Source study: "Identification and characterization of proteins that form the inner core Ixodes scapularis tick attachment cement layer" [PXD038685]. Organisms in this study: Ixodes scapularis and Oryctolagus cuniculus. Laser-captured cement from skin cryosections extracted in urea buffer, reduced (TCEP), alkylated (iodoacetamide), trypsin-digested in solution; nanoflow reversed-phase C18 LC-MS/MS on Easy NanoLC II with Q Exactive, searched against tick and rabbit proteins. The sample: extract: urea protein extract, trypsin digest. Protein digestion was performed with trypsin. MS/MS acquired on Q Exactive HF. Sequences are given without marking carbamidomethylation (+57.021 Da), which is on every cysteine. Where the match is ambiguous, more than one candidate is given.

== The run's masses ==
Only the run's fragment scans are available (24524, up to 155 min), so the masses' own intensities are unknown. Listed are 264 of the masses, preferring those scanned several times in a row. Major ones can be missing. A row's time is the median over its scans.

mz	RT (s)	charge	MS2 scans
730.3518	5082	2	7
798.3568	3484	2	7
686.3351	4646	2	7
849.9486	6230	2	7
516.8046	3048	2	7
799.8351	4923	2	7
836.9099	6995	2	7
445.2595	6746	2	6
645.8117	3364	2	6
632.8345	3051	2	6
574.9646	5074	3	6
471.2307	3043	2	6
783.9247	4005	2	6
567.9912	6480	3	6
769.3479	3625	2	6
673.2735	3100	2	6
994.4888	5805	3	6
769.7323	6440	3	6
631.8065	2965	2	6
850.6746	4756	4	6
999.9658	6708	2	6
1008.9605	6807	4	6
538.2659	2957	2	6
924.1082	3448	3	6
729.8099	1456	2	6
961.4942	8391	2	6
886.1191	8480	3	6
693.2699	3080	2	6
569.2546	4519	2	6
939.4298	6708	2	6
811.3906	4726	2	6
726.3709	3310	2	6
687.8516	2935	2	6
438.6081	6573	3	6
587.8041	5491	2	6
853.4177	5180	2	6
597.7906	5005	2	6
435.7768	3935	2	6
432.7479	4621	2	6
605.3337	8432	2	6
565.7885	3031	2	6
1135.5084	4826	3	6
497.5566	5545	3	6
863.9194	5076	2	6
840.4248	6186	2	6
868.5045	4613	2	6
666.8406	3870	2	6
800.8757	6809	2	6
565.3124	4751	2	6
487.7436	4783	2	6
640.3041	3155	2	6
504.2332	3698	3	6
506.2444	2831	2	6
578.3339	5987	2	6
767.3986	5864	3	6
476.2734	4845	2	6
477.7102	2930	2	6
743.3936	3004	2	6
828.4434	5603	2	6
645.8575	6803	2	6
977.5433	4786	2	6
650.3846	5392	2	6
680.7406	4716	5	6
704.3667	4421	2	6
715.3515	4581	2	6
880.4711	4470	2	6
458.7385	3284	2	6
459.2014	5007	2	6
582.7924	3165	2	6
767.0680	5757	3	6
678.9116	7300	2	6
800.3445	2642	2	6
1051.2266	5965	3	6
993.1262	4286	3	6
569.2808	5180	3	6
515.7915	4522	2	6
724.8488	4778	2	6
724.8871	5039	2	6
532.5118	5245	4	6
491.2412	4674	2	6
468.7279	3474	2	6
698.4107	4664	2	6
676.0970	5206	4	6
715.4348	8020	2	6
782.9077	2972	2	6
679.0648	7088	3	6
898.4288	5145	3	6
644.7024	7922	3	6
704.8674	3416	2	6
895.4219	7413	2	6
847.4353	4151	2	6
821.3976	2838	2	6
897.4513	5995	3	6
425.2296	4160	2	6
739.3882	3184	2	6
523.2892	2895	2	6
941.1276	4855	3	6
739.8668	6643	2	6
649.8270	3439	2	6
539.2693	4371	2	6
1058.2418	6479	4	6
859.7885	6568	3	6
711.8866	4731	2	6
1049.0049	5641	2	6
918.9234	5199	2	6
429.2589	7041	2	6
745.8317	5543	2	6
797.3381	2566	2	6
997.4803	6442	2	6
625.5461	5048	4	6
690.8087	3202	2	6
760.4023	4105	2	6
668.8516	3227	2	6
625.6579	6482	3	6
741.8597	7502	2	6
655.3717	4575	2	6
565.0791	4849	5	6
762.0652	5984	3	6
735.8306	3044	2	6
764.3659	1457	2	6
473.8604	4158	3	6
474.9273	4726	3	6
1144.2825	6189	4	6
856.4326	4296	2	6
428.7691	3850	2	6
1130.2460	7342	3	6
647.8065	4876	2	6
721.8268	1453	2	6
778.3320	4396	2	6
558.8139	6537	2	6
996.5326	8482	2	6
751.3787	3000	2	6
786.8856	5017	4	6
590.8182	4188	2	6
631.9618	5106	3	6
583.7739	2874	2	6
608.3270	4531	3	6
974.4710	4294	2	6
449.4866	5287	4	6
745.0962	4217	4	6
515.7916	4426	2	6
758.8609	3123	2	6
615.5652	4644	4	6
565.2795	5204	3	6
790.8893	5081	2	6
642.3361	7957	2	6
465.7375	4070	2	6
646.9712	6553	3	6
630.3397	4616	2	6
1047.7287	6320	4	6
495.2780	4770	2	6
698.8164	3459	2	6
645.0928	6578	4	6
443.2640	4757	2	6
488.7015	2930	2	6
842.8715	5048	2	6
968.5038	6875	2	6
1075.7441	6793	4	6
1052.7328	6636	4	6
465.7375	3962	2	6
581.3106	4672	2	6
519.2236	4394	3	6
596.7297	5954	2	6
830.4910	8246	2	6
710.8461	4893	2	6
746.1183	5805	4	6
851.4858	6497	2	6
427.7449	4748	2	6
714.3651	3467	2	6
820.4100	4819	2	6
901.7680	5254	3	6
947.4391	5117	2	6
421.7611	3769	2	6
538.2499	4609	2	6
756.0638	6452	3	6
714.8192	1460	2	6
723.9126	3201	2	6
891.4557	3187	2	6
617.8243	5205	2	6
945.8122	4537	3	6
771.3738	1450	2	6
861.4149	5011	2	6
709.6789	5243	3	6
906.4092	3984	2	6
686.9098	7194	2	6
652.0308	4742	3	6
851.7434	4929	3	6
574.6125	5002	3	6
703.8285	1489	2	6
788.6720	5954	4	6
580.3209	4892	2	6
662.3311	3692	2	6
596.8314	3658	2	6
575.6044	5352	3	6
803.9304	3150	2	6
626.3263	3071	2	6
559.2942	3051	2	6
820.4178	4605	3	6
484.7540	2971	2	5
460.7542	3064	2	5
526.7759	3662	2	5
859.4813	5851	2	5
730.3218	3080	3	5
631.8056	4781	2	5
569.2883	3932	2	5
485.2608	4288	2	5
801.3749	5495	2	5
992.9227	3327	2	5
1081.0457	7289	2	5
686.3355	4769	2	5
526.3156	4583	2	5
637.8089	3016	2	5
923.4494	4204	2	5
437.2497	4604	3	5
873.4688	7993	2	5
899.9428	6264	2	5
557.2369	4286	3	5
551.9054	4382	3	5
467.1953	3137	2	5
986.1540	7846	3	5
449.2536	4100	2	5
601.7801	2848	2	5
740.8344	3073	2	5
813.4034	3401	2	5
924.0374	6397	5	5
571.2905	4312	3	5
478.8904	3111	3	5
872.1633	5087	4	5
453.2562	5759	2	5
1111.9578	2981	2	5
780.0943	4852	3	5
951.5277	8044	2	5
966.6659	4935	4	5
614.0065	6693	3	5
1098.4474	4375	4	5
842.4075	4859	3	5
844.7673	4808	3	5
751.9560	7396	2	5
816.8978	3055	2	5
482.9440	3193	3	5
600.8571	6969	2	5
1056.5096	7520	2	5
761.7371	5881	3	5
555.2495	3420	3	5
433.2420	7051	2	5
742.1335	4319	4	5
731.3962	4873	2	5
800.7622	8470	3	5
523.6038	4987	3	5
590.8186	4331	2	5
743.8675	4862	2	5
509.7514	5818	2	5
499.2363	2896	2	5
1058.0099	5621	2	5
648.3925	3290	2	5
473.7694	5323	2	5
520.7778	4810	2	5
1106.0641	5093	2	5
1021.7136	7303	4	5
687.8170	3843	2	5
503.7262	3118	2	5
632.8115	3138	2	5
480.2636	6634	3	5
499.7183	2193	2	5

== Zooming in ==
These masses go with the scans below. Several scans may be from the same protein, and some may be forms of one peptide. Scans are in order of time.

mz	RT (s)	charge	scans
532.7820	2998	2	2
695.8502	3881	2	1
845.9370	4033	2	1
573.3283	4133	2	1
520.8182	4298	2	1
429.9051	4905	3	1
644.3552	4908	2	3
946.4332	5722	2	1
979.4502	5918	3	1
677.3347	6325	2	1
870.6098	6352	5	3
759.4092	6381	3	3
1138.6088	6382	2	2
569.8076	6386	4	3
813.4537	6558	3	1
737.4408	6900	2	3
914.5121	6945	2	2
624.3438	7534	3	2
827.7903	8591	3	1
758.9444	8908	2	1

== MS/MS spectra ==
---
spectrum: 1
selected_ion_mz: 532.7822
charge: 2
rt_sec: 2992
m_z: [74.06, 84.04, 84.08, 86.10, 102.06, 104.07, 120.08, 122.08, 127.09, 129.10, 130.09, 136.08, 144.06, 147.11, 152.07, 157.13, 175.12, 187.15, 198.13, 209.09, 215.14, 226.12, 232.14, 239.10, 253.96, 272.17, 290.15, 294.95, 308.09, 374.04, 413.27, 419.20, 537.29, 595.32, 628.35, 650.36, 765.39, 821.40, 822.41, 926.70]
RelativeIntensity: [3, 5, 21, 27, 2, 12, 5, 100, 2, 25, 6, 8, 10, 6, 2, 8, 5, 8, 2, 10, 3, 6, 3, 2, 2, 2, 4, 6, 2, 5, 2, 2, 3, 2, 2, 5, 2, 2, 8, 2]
Explained peaks: immonium L/I (86.10), immonium K-NH3 (84.08), y8 (822.41), b2-NH3 (226.12), y1 (175.12), immonium F (120.08), y6 (650.36), y5 (537.29), y2 (232.14), immonium T (74.06), a3 (272.17), y7 (765.39)
Match: NKGDLGTFGR, confident, 99%
From: Peptidyl-prolyl cis-trans isomerase (8027051, B7PAM5)

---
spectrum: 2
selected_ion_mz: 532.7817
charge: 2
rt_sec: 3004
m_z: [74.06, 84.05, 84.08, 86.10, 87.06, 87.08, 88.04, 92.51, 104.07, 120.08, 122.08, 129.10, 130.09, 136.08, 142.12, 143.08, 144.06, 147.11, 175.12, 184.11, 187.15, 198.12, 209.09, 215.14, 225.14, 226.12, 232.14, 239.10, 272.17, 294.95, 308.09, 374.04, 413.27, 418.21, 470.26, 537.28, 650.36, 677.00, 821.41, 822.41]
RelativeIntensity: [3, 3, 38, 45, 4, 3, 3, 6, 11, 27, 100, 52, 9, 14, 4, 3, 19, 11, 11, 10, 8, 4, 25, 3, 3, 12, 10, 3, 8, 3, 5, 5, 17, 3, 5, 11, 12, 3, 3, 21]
Same precursor as scan 1 and at about the same time. Shared peaks include that scan's y1, y2, y5, y6 and y8.
Explained peaks: immonium L/I (86.10), immonium K-NH3 (84.08), immonium F (120.08), y8 (822.41), y6 (650.36), b2-NH3 (226.12), y1 (175.12), y5 (537.28), y2 (232.14), a3 (272.17), a1 (87.06), immonium D (88.04), immonium T (74.06), b2-H2O (225.14)
Match: NKGDLGTFGR, confident, 98%
From: Peptidyl-prolyl cis-trans isomerase (8027051, B7PAM5)

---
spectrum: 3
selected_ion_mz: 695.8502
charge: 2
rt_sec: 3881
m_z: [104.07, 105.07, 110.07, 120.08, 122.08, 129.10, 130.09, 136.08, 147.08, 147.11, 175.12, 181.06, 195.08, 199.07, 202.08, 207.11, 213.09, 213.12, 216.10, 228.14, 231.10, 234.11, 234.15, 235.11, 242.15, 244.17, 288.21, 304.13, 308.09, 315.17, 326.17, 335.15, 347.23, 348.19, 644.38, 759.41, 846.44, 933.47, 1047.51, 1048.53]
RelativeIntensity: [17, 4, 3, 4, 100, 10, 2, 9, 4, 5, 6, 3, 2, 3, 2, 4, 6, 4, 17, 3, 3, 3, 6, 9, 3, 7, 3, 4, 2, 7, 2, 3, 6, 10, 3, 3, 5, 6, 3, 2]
Explained peaks: y1 (175.12), b2-H2O (213.09), y8 (933.47), y7 (846.44), y2 (288.21), y9 (1047.51), b2 (231.10), y5 (644.38), y6 (759.41), b3-H2O (326.17)
Match: ETINSSDDQILR, probable, 90%
From: Vinculin (A0A4D5S035)

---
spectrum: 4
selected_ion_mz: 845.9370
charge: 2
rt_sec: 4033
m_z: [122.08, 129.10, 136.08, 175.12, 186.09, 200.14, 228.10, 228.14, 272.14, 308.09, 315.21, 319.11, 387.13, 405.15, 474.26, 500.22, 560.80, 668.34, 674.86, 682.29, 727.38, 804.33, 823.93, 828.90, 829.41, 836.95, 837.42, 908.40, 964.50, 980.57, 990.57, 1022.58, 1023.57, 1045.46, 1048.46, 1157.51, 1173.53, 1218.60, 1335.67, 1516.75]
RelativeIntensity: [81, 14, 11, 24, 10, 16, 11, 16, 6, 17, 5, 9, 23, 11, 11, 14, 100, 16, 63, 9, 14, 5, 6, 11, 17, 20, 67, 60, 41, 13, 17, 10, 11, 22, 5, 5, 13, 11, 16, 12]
Explained peaks: y9²⁺ (560.80), precursor-NH3²⁺ (837.42), y11²⁺ (674.86), y8 (964.50), y1 (175.12), b2 (228.14), a2 (200.14), b6 (727.38), b13 (1516.75), immonium Y (136.08), y10-NH3 (1218.60), y2-NH3 (272.14)
Match: NLDIDRPSYTNLNR, probable, 90%
From: Tubulin alpha chain (IscW_ISCW004211, B7PGI8)

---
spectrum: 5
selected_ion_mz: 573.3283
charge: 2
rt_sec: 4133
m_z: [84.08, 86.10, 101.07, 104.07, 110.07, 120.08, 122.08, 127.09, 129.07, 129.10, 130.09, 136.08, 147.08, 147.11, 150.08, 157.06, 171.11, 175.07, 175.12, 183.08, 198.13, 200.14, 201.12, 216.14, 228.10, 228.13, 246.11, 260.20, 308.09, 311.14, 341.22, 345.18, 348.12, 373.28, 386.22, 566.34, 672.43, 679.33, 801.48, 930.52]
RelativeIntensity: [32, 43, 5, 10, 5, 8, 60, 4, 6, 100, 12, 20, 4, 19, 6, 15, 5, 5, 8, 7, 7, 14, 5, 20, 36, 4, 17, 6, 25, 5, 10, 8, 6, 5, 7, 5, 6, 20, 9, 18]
Explained peaks: y1-H2O (129.10), immonium L/I (86.10), immonium K-NH3 (84.08), b2 (216.14), y1 (147.11), y8 (930.52), y1-NH3 (130.09), y7 (801.48), b3 (345.18), b2-H2O (198.13), y6 (672.43), y2 (260.20), y3 (373.28)
Match: SKEEALDIIK, confident, 99%
From: Peptidyl-prolyl cis-trans isomerase (8027051, B7PAM5)

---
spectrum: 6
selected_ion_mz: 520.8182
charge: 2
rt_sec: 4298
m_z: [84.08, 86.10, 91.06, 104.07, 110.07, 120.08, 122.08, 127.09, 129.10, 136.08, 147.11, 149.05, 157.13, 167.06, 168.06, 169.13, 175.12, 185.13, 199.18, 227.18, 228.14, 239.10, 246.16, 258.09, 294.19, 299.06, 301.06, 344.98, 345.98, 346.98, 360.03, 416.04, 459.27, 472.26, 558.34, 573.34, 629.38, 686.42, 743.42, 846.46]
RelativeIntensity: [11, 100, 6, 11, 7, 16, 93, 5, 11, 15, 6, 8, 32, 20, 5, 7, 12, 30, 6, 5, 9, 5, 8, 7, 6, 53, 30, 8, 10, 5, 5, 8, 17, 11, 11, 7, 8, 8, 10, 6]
Explained peaks: immonium L/I (86.10), a2 (157.13), b2 (185.13), y4 (459.27), y1 (175.12), y5 (558.34), y7 (743.42), int. AVG (228.14), y6 (629.38)
Match: ALINAVGQVR, confident, 99%
From: Vinculin (A0A4D5S035)

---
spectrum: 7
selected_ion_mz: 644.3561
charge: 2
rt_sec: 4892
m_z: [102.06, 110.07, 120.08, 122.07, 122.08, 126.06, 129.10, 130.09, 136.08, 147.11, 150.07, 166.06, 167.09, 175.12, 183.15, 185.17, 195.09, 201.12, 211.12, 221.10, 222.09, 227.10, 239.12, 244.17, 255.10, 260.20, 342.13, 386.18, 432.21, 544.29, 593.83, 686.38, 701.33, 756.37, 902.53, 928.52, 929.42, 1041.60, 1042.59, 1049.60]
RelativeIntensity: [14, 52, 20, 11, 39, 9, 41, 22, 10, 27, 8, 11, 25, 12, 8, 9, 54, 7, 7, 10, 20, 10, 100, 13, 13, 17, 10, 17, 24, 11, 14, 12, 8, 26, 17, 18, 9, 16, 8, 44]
Explained peaks: b2 (239.12), immonium H (110.07), y9 (1049.60), y1-H2O (129.10), y1 (147.11), y1-NH3 (130.09), immonium F (120.08), b3 (386.18), y2 (260.20), y8 (902.53), immonium E (102.06), y10²⁺ (593.83), b2-H2O (221.10), b6 (701.33), a2 (211.12), int. TV (201.12)
Match: THFDTVVEVLK, confident, 99%
From: Salivary cystatin-L2 (IscW_ISCW018602, B7PKZ1)

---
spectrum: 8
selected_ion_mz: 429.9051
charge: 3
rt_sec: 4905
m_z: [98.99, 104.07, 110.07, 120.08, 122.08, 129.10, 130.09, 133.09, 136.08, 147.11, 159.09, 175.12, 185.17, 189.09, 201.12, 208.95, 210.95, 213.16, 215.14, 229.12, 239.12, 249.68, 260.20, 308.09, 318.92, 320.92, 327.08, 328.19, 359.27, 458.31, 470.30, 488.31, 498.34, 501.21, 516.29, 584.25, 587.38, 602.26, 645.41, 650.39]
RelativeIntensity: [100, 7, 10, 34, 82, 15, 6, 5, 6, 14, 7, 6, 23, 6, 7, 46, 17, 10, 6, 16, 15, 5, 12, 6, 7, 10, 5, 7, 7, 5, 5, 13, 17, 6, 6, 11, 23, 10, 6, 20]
Same neutral mass as scan 7, at another charge and at about the same time. The peaks in common include scan 7's b2, y1 and y2.
Explained peaks: immonium F (120.08), y5 (587.38), y1-H2O (129.10), b2 (239.12), y1 (147.11), y4 (488.31), y2 (260.20), b5-H2O (584.25), immonium H (110.07), b5 (602.26), int. VVE (328.19), y3 (359.27), y9-H2O²⁺ (516.29), y1-NH3 (130.09), b4 (501.21), y4-H2O (470.30)
Match: THFDTVVEVLK, confident, 99%
From: Salivary cystatin-L2 (IscW_ISCW018602, B7PKZ1)

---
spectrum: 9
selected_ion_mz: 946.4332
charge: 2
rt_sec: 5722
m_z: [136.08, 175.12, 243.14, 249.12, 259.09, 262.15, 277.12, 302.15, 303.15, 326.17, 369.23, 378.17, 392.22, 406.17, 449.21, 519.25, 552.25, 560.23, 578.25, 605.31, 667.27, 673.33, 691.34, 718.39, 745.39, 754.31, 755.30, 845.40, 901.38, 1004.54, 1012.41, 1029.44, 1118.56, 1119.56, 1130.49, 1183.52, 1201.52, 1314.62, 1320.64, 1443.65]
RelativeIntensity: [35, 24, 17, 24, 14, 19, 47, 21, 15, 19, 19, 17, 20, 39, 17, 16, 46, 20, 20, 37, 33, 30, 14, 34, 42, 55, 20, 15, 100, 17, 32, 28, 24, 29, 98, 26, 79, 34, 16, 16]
Explained peaks: y8 (901.38), y10 (1130.49), y11 (1201.52), y7 (754.31), int. FE (277.12), y5 (552.25), int. FEE (406.17), y12 (1314.62), y6 (667.27), y9-NH3 (1012.41), b6-H2O (673.33), y9 (1029.44), y11-H2O (1183.52), int. TF (249.12), b3-H2O (302.15), y4 (392.22), b5 (578.25), b5-H2O (560.23), int. TFE (378.17), int. EL (243.14), b4 (449.21), y13 (1443.65), int. FEEL (519.25), b8-H2O (845.40), int. EE (259.09), b6 (691.34)
Match: ATFEELATQFSDCSSAK, confident, 99%
From: Peptidyl-prolyl cis-trans isomerase (8027051, B7PAM5)

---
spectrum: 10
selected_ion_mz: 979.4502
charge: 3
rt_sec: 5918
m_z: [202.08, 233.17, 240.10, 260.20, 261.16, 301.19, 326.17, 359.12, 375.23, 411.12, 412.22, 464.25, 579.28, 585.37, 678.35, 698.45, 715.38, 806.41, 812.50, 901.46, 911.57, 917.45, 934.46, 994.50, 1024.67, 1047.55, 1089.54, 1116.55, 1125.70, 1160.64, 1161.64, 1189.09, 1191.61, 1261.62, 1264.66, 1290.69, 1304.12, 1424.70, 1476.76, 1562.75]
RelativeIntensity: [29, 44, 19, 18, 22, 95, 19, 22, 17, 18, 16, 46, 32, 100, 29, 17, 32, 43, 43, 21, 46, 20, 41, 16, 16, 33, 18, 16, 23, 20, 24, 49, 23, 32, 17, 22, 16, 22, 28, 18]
Explained peaks: y3 (301.19), y21²⁺ (1189.09), y7 (715.38), y12 (1261.62), b2 (202.08), y13 (1424.70), int. QDD (359.12), y8 (901.46), y10 (1089.54), y23²⁺ (1304.12), y4-NH3 (412.22), y18²⁺ (994.50)
Match: SNQDDPEYLELAHYATSTWSAQQPGK, probable, 90%
From: Salivary cystatin-L2 (IscW_ISCW018602, B7PKZ1)
Probably co-isolated: FLEQQNQVLQTKWELLQQVDTSTR, charge 3, m/z 978.19; its peaks: b2 (261.16), y4 (464.25), y5 (579.28), y6 (678.35), y7 (806.41), y8 (934.46), y9 (1047.55), y10 (1160.64)

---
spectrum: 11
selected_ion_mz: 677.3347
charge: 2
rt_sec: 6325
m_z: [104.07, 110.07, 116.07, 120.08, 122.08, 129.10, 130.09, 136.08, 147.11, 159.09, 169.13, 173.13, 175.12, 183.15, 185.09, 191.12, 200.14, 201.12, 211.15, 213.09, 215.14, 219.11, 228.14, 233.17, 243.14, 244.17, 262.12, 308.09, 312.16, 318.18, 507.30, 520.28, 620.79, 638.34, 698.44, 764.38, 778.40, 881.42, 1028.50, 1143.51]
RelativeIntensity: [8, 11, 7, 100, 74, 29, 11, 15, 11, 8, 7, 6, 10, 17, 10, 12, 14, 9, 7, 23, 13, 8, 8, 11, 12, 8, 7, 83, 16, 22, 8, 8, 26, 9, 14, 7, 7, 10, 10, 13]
Explained peaks: immonium F (120.08), y1-H2O (129.10), y10²⁺ (620.79), a2 (183.15), y9 (1143.51), y1 (147.11), y1-NH3 (130.09), y8 (1028.50), y7 (881.42), y5 (638.34), y4 (507.30), b2 (211.15)
Match: LPDFNEMFNVK, confident, 99%
From: Vinculin (A0A4D5S035)

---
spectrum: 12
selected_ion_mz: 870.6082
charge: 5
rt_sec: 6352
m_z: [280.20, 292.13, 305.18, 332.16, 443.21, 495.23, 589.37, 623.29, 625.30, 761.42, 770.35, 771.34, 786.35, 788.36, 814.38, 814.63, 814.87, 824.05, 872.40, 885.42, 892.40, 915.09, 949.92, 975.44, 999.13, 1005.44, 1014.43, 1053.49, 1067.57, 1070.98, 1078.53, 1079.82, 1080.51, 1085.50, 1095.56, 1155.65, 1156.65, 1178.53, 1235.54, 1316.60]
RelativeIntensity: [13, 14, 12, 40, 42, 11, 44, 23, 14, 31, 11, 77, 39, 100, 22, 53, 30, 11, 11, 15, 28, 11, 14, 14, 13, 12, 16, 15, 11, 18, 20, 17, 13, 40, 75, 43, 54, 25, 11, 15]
Explained peaks: none made
Match: not identified

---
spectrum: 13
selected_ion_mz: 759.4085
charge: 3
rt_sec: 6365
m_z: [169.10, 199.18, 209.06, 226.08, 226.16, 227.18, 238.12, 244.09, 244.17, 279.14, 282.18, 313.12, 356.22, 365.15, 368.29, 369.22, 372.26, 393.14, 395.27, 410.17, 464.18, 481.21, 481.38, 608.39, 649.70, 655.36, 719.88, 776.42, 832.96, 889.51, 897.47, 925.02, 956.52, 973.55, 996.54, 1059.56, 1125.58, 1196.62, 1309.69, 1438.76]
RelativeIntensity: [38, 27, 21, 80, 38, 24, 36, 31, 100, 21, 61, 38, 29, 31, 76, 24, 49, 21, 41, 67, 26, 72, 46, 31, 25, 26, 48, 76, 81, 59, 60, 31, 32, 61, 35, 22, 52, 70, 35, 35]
Explained peaks: y2 (244.17), y14²⁺ (832.96), b2-H2O (226.08), y13²⁺ (776.42), b5-H2O (481.21), y10 (1196.62), b4-H2O (410.17), int. PAL (282.18), y17²⁺ (973.55), y7 (897.47), y15²⁺ (889.51), y9 (1125.58), y3 (372.26), y12²⁺ (719.88), int. PALL (395.27), y2-H2O (226.16), b3-H2O (313.12), int. PA (169.10), y12 (1438.76), y8 (996.54), y5 (608.39), y16²⁺ (925.02), b2 (244.09), int. LLE (356.22), int. LL-CO (199.18), y11²⁺ (655.36), int. LL (227.18), y6²⁺ (369.22)
Match: ENSPALLLELAEVCEHVKPK, likely, 75%; or something else, unlikely, 25%

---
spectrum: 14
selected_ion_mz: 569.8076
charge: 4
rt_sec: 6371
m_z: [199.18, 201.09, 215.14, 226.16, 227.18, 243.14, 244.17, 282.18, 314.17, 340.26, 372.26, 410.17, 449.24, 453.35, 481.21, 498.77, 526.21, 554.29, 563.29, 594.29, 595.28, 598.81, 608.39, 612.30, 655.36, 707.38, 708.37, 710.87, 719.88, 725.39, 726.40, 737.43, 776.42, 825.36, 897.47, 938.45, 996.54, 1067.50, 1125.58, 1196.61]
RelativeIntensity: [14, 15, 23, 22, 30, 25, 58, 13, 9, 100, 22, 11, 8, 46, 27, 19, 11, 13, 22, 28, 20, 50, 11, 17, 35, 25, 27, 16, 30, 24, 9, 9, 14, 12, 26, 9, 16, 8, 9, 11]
Explained peaks: int. LLL (340.26), y2 (244.17), y10²⁺ (598.81), y11²⁺ (655.36), y12²⁺ (719.88), int. LL (227.18), b6-H2O (594.29), b7-NH3 (708.37), b5-H2O (481.21), y7 (897.47), int. LE (243.14), b7-H2O (707.38), b7 (725.39), int. LE-CO (215.14), y3 (372.26), y9²⁺ (563.29), y2-H2O (226.16), b6-NH3 (595.28), y8²⁺ (498.77), b6 (612.30), y8 (996.54), y12-H2O²⁺ (710.87), int. AE (201.09), y13²⁺ (776.42), int. LL-CO (199.18), y9-H2O²⁺ (554.29), int. PAL (282.18), y5 (608.39), b4-H2O (410.17), y10 (1196.61), int. VCEH (526.21), y6 (737.43), y9 (1125.58), int. ELA (314.17), y7²⁺ (449.24)
Match: ENSPALLLELAEVCEHVKPK, likely, 75%; or something else, unlikely, 25%

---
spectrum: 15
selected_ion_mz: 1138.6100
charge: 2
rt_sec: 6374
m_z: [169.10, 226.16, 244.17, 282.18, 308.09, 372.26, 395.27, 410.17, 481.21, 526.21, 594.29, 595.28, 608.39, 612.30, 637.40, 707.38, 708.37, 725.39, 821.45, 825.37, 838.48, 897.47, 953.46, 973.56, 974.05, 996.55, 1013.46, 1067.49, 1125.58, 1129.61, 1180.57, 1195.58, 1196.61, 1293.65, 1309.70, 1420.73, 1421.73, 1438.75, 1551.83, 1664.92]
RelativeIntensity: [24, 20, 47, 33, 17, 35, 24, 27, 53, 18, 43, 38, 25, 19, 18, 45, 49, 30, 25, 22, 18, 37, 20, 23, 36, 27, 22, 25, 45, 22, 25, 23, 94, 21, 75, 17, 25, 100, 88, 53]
Explained peaks: y12 (1438.75), y10 (1196.61), y13 (1551.83), y11 (1309.70), y14 (1664.92), b5-H2O (481.21), b7-NH3 (708.37), y2 (244.17), y9 (1125.58), b7-H2O (707.38), b6-H2O (594.29), b6-NH3 (595.28), y7 (897.47), y3 (372.26), int. PAL (282.18), b7 (725.39), b4-H2O (410.17), y8 (996.55), y12-NH3 (1421.73), y5 (608.39), b8-NH3 (821.45), int. PALL (395.27), int. PA (169.10), y17²⁺ (973.56), precursor-H2O²⁺ (1129.61), y2-H2O (226.16), b6 (612.30), b8 (838.48), int. PALLLE (637.40), int. VCEH (526.21), y12-H2O (1420.73)
Match: ENSPALLLELAEVCEHVKPK, likely, 75%; or something else, unlikely, 25%

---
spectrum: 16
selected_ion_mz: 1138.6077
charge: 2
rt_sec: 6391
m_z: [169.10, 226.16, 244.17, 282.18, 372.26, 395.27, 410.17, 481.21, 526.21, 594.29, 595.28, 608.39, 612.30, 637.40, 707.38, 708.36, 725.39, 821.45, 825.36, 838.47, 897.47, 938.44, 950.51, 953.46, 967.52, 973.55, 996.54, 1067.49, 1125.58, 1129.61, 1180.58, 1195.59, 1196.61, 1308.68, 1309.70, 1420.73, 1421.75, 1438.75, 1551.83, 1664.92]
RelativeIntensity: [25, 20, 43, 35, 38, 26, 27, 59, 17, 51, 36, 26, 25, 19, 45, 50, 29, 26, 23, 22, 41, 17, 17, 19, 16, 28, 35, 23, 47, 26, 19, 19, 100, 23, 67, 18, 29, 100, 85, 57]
Explained peaks: y12 (1438.75), y10 (1196.61), y13 (1551.83), y11 (1309.70), b5-H2O (481.21), y14 (1664.92), b6-H2O (594.29), b7-NH3 (708.36), y9 (1125.58), b7-H2O (707.38), y2 (244.17), y7 (897.47), y3 (372.26), b6-NH3 (595.28), int. PAL (282.18), y8 (996.54), b7 (725.39), y17²⁺ (973.55), b4-H2O (410.17), b8-NH3 (821.45), y5 (608.39), int. PALL (395.27), precursor-H2O²⁺ (1129.61), b6 (612.30), int. PA (169.10), b8 (838.47), y2-H2O (226.16), int. PALLLE (637.40), y12-H2O (1420.73), int. VCEH (526.21), b9 (967.52)
Match: ENSPALLLELAEVCEHVKPK, likely, 75%; or something else, unlikely, 25%

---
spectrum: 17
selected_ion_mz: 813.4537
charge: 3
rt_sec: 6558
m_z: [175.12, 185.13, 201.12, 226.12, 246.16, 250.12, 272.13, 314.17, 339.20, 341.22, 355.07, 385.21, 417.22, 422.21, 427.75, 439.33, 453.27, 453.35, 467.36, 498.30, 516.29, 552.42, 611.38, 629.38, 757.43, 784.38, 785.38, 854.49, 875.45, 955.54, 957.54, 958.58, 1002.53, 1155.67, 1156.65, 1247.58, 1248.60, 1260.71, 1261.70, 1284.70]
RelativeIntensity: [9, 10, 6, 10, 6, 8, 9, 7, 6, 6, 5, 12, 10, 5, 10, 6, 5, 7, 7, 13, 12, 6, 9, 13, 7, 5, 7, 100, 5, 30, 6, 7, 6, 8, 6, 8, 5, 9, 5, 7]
Explained peaks: y8 (854.49), y9 (955.54), y6 (629.38), b5 (498.30), y5 (516.29), b4 (385.21), int. PQ (226.12), y4 (417.22), y8²⁺ (427.75), b2 (185.13), b6 (611.38), int. AEA (272.13), y1 (175.12), b3 (314.17), y7 (757.43), y12 (1284.70), int. PQL (339.20), int. QLV (341.22), int. LS (201.12)
Match: LAEALLSSAAQVESLTPQLVNAGR, confident, 99%
From: Vinculin (A0A4D5S035)

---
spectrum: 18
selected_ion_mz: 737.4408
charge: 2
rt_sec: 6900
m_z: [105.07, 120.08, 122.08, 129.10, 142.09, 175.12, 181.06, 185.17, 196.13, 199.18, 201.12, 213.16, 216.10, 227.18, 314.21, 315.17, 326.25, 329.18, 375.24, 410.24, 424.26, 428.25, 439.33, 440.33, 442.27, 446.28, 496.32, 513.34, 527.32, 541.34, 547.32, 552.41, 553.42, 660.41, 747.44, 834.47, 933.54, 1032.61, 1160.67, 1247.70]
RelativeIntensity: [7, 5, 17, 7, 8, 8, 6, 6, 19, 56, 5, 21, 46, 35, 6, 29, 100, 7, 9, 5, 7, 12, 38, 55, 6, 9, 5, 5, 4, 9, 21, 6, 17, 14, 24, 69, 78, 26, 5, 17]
Explained peaks: y9 (933.54), y8 (834.47), a2 (199.18), int. SQ (216.10), b2 (227.18), int. SQV (315.17), y10 (1032.61), y7 (747.44), y5 (547.32), y12 (1247.70), y6 (660.41), int. ISQV (428.25), y4 (446.28), y3 (375.24), b5 (541.34), y1 (175.12), b4-H2O (424.26), int. ISQ (329.18), b4 (442.27), b3 (314.21), int. IS (201.12), y11 (1160.67), a5 (513.34)
Match: LISQVVSSITASLR, confident, 99%
From: a variant or close relative of Tubulin alpha chain (IscW_ISCW004211, B7PGI8)

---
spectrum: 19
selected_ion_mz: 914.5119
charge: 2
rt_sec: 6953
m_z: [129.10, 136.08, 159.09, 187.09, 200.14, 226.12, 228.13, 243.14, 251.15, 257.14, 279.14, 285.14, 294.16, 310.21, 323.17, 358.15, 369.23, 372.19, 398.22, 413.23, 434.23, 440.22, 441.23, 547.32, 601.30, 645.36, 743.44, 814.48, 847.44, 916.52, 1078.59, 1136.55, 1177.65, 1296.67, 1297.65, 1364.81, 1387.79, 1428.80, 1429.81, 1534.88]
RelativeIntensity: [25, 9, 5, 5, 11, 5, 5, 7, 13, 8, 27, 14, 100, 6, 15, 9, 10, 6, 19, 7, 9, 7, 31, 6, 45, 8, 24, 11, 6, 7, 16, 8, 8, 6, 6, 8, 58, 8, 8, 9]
Explained peaks: b2 (294.16), y13 (1387.79), b3 (441.23), a1 (129.10), y7 (743.44), y10 (1078.59), int. HF (285.14), y8 (814.48), immonium Y (136.08), y4 (434.23), y14 (1534.88), y11 (1177.65), int. HF-CO (257.14), a3 (413.23), int. PLV (310.21), y5 (547.32)
Match: [+43.0058]-IHFPLVTYAPVISAEK, probable, 85%; or something else, unlikely, 15%
From: Tubulin alpha chain (IscW_ISCW004211, B7PGI8)

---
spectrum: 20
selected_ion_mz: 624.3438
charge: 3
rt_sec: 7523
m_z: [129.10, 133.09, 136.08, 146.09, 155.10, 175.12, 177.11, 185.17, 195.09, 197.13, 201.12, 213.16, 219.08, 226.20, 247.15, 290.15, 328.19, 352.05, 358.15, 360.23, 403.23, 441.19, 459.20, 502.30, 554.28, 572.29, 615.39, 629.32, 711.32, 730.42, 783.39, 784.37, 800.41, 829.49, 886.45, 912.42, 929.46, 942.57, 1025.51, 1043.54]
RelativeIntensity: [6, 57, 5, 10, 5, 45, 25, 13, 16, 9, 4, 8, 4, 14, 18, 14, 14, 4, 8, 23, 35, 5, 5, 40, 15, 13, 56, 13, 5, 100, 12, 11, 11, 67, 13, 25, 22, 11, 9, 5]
Explained peaks: y6 (730.42), y7 (829.49), y5 (615.39), y1 (175.12), y4 (502.30), y3 (403.23), b8-NH3 (912.42), b8 (929.46), b2 (195.09), b5-H2O (554.28), int. IVD (328.19), y2 (290.15), b6 (629.32), b5 (572.29), int. IV-CO (185.17), b7-NH3 (783.39), b7 (800.41), y8 (942.57), b9-NH3 (1025.51), b3 (358.15), int. IV (213.16), b4 (459.20), immonium Y (136.08), b4-H2O (441.19)
Match: GHYTIGK[+43.0058]EIVDLVLDR, probable, 90%
From: Tubulin alpha chain (IscW_ISCW004211, B7PGI8)

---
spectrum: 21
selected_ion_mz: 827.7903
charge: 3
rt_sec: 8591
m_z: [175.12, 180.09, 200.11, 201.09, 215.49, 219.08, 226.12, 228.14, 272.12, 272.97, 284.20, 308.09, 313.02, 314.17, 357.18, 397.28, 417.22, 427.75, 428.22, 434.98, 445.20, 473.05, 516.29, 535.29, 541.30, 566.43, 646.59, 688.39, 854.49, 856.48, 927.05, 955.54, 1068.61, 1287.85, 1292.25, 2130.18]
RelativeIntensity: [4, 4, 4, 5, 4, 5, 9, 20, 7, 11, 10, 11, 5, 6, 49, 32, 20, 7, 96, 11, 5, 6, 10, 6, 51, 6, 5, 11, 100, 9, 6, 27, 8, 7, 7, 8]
Explained peaks: y8 (854.49), b4 (428.22), b5 (541.30), b3 (357.18), y9 (955.54), y4 (417.22), b2 (228.14), y5 (516.29), int. PQ (226.12), int. AEA (272.12), y8²⁺ (427.75), int. EAL (314.17), int. AE (201.09), int. AQ (200.11), y1 (175.12)
Match: [+43.0058]-LAEALLSSAAQVESLTPQLVNAGR, possible, 40%; or something else, possible, 60%
From: Vinculin (A0A4D5S035), if the peptide is right

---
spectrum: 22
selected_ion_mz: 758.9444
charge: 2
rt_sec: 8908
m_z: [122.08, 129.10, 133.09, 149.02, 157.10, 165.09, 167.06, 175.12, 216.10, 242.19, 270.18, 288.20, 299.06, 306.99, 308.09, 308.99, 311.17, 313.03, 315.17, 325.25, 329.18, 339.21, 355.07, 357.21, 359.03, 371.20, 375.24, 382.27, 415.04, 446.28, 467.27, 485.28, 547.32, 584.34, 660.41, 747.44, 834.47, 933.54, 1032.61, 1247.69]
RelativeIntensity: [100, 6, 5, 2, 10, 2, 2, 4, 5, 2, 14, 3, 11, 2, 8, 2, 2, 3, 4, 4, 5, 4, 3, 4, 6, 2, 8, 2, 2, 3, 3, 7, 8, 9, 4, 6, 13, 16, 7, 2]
Against scan 18, this peptide measures about 43.01 Da heavier. The peaks in common include that scan's y4, y5, y6, y7, y8, y9, y10 and y12. Moved by the same mass: that scan's b2 to 270.18, b3 to 357.21, b4 to 485.28, b5 to 584.34.
Explained peaks: y9 (933.54), b2 (270.18), y8 (834.47), b1 (157.10), b5 (584.34), y3 (375.24), y5 (547.32), y10 (1032.61), b4 (485.28), y7 (747.44), a1 (129.10), int. SQ (216.10), int. ISQ (329.18), b3 (357.21), b3-H2O (339.21), int. SQV (315.17), y1 (175.12), y6 (660.41), y2 (288.20), y4 (446.28), a2 (242.19), y12 (1247.69), int. ISQ-H2O (311.17)
Match: [+43.0058]-LISQVVSSITASLR, probable, 90%
From: a variant or close relative of Tubulin alpha chain (IscW_ISCW004211, B7PGI8)

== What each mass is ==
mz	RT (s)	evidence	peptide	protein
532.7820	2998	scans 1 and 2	NKGDLGTFGR	Peptidyl-prolyl cis-trans isomerase (B7PAM5)
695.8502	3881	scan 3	ETINSSDDQILR	Vinculin (A0A4D5S035)
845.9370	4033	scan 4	NLDIDRPSYTNLNR	Tubulin alpha chain (B7PGI8)
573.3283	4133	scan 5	SKEEALDIIK	Peptidyl-prolyl cis-trans isomerase (B7PAM5)
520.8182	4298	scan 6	ALINAVGQVR	Vinculin (A0A4D5S035)
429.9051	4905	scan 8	THFDTVVEVLK	IscW_ISCW018602
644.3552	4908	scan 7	THFDTVVEVLK	IscW_ISCW018602
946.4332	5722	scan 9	ATFEELATQFSDCSSAK	Peptidyl-prolyl cis-trans isomerase (B7PAM5)
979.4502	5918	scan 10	SNQDDPEYLELAHYATSTWSAQQPGK	IscW_ISCW018602
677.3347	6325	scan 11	LPDFNEMFNVK	Vinculin (A0A4D5S035)
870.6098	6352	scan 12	unknown	-
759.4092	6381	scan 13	ENSPALLLELAEVCEHVKPK (uncertain)	-
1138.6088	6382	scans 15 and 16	ENSPALLLELAEVCEHVKPK (uncertain)	-
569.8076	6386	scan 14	ENSPALLLELAEVCEHVKPK (uncertain)	-
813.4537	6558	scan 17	LAEALLSSAAQVESLTPQLVNAGR	Vinculin (A0A4D5S035)
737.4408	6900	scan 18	LISQVVSSITASLR	a variant or close relative of Tubulin alpha chain (B7PGI8)
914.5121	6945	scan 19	[+43.0058]-IHFPLVTYAPVISAEK	Tubulin alpha chain (B7PGI8)
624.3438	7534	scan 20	GHYTIGK[+43.0058]EIVDLVLDR	Tubulin alpha chain (B7PGI8)
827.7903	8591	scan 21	[+43.0058]-LAEALLSSAAQVESLTPQLVNAGR (only a guess)	Vinculin (A0A4D5S035), if the peptide is right
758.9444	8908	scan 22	[+43.0058]-LISQVVSSITASLR	a variant or close relative of Tubulin alpha chain (B7PGI8)

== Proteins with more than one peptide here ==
- Scans 1, 2, 5 and 9: 3 peptides of Peptidyl-prolyl cis-trans isomerase (8027051, B7PAM5). These scans cover residues 94-103 and 114-140 of its 176 residues.
- Scans 3, 6, 11 and 17: 4 peptides of Vinculin (A0A4D5S035). These scans cover residues 59-70, 549-572, 715-724 and 755-765 of its 1002 residues. Scan 21 may belong here too.
- Scans 4, 18, 19, 20 and 22: 4 peptides of Tubulin alpha chain (IscW_ISCW004211, B7PGI8) or of its close relatives.
- Scans 7, 8 and 10: 2 peptides of Salivary cystatin-L2 (IscW_ISCW018602, B7PKZ1). These scans cover residues 30-66 of its 132 residues.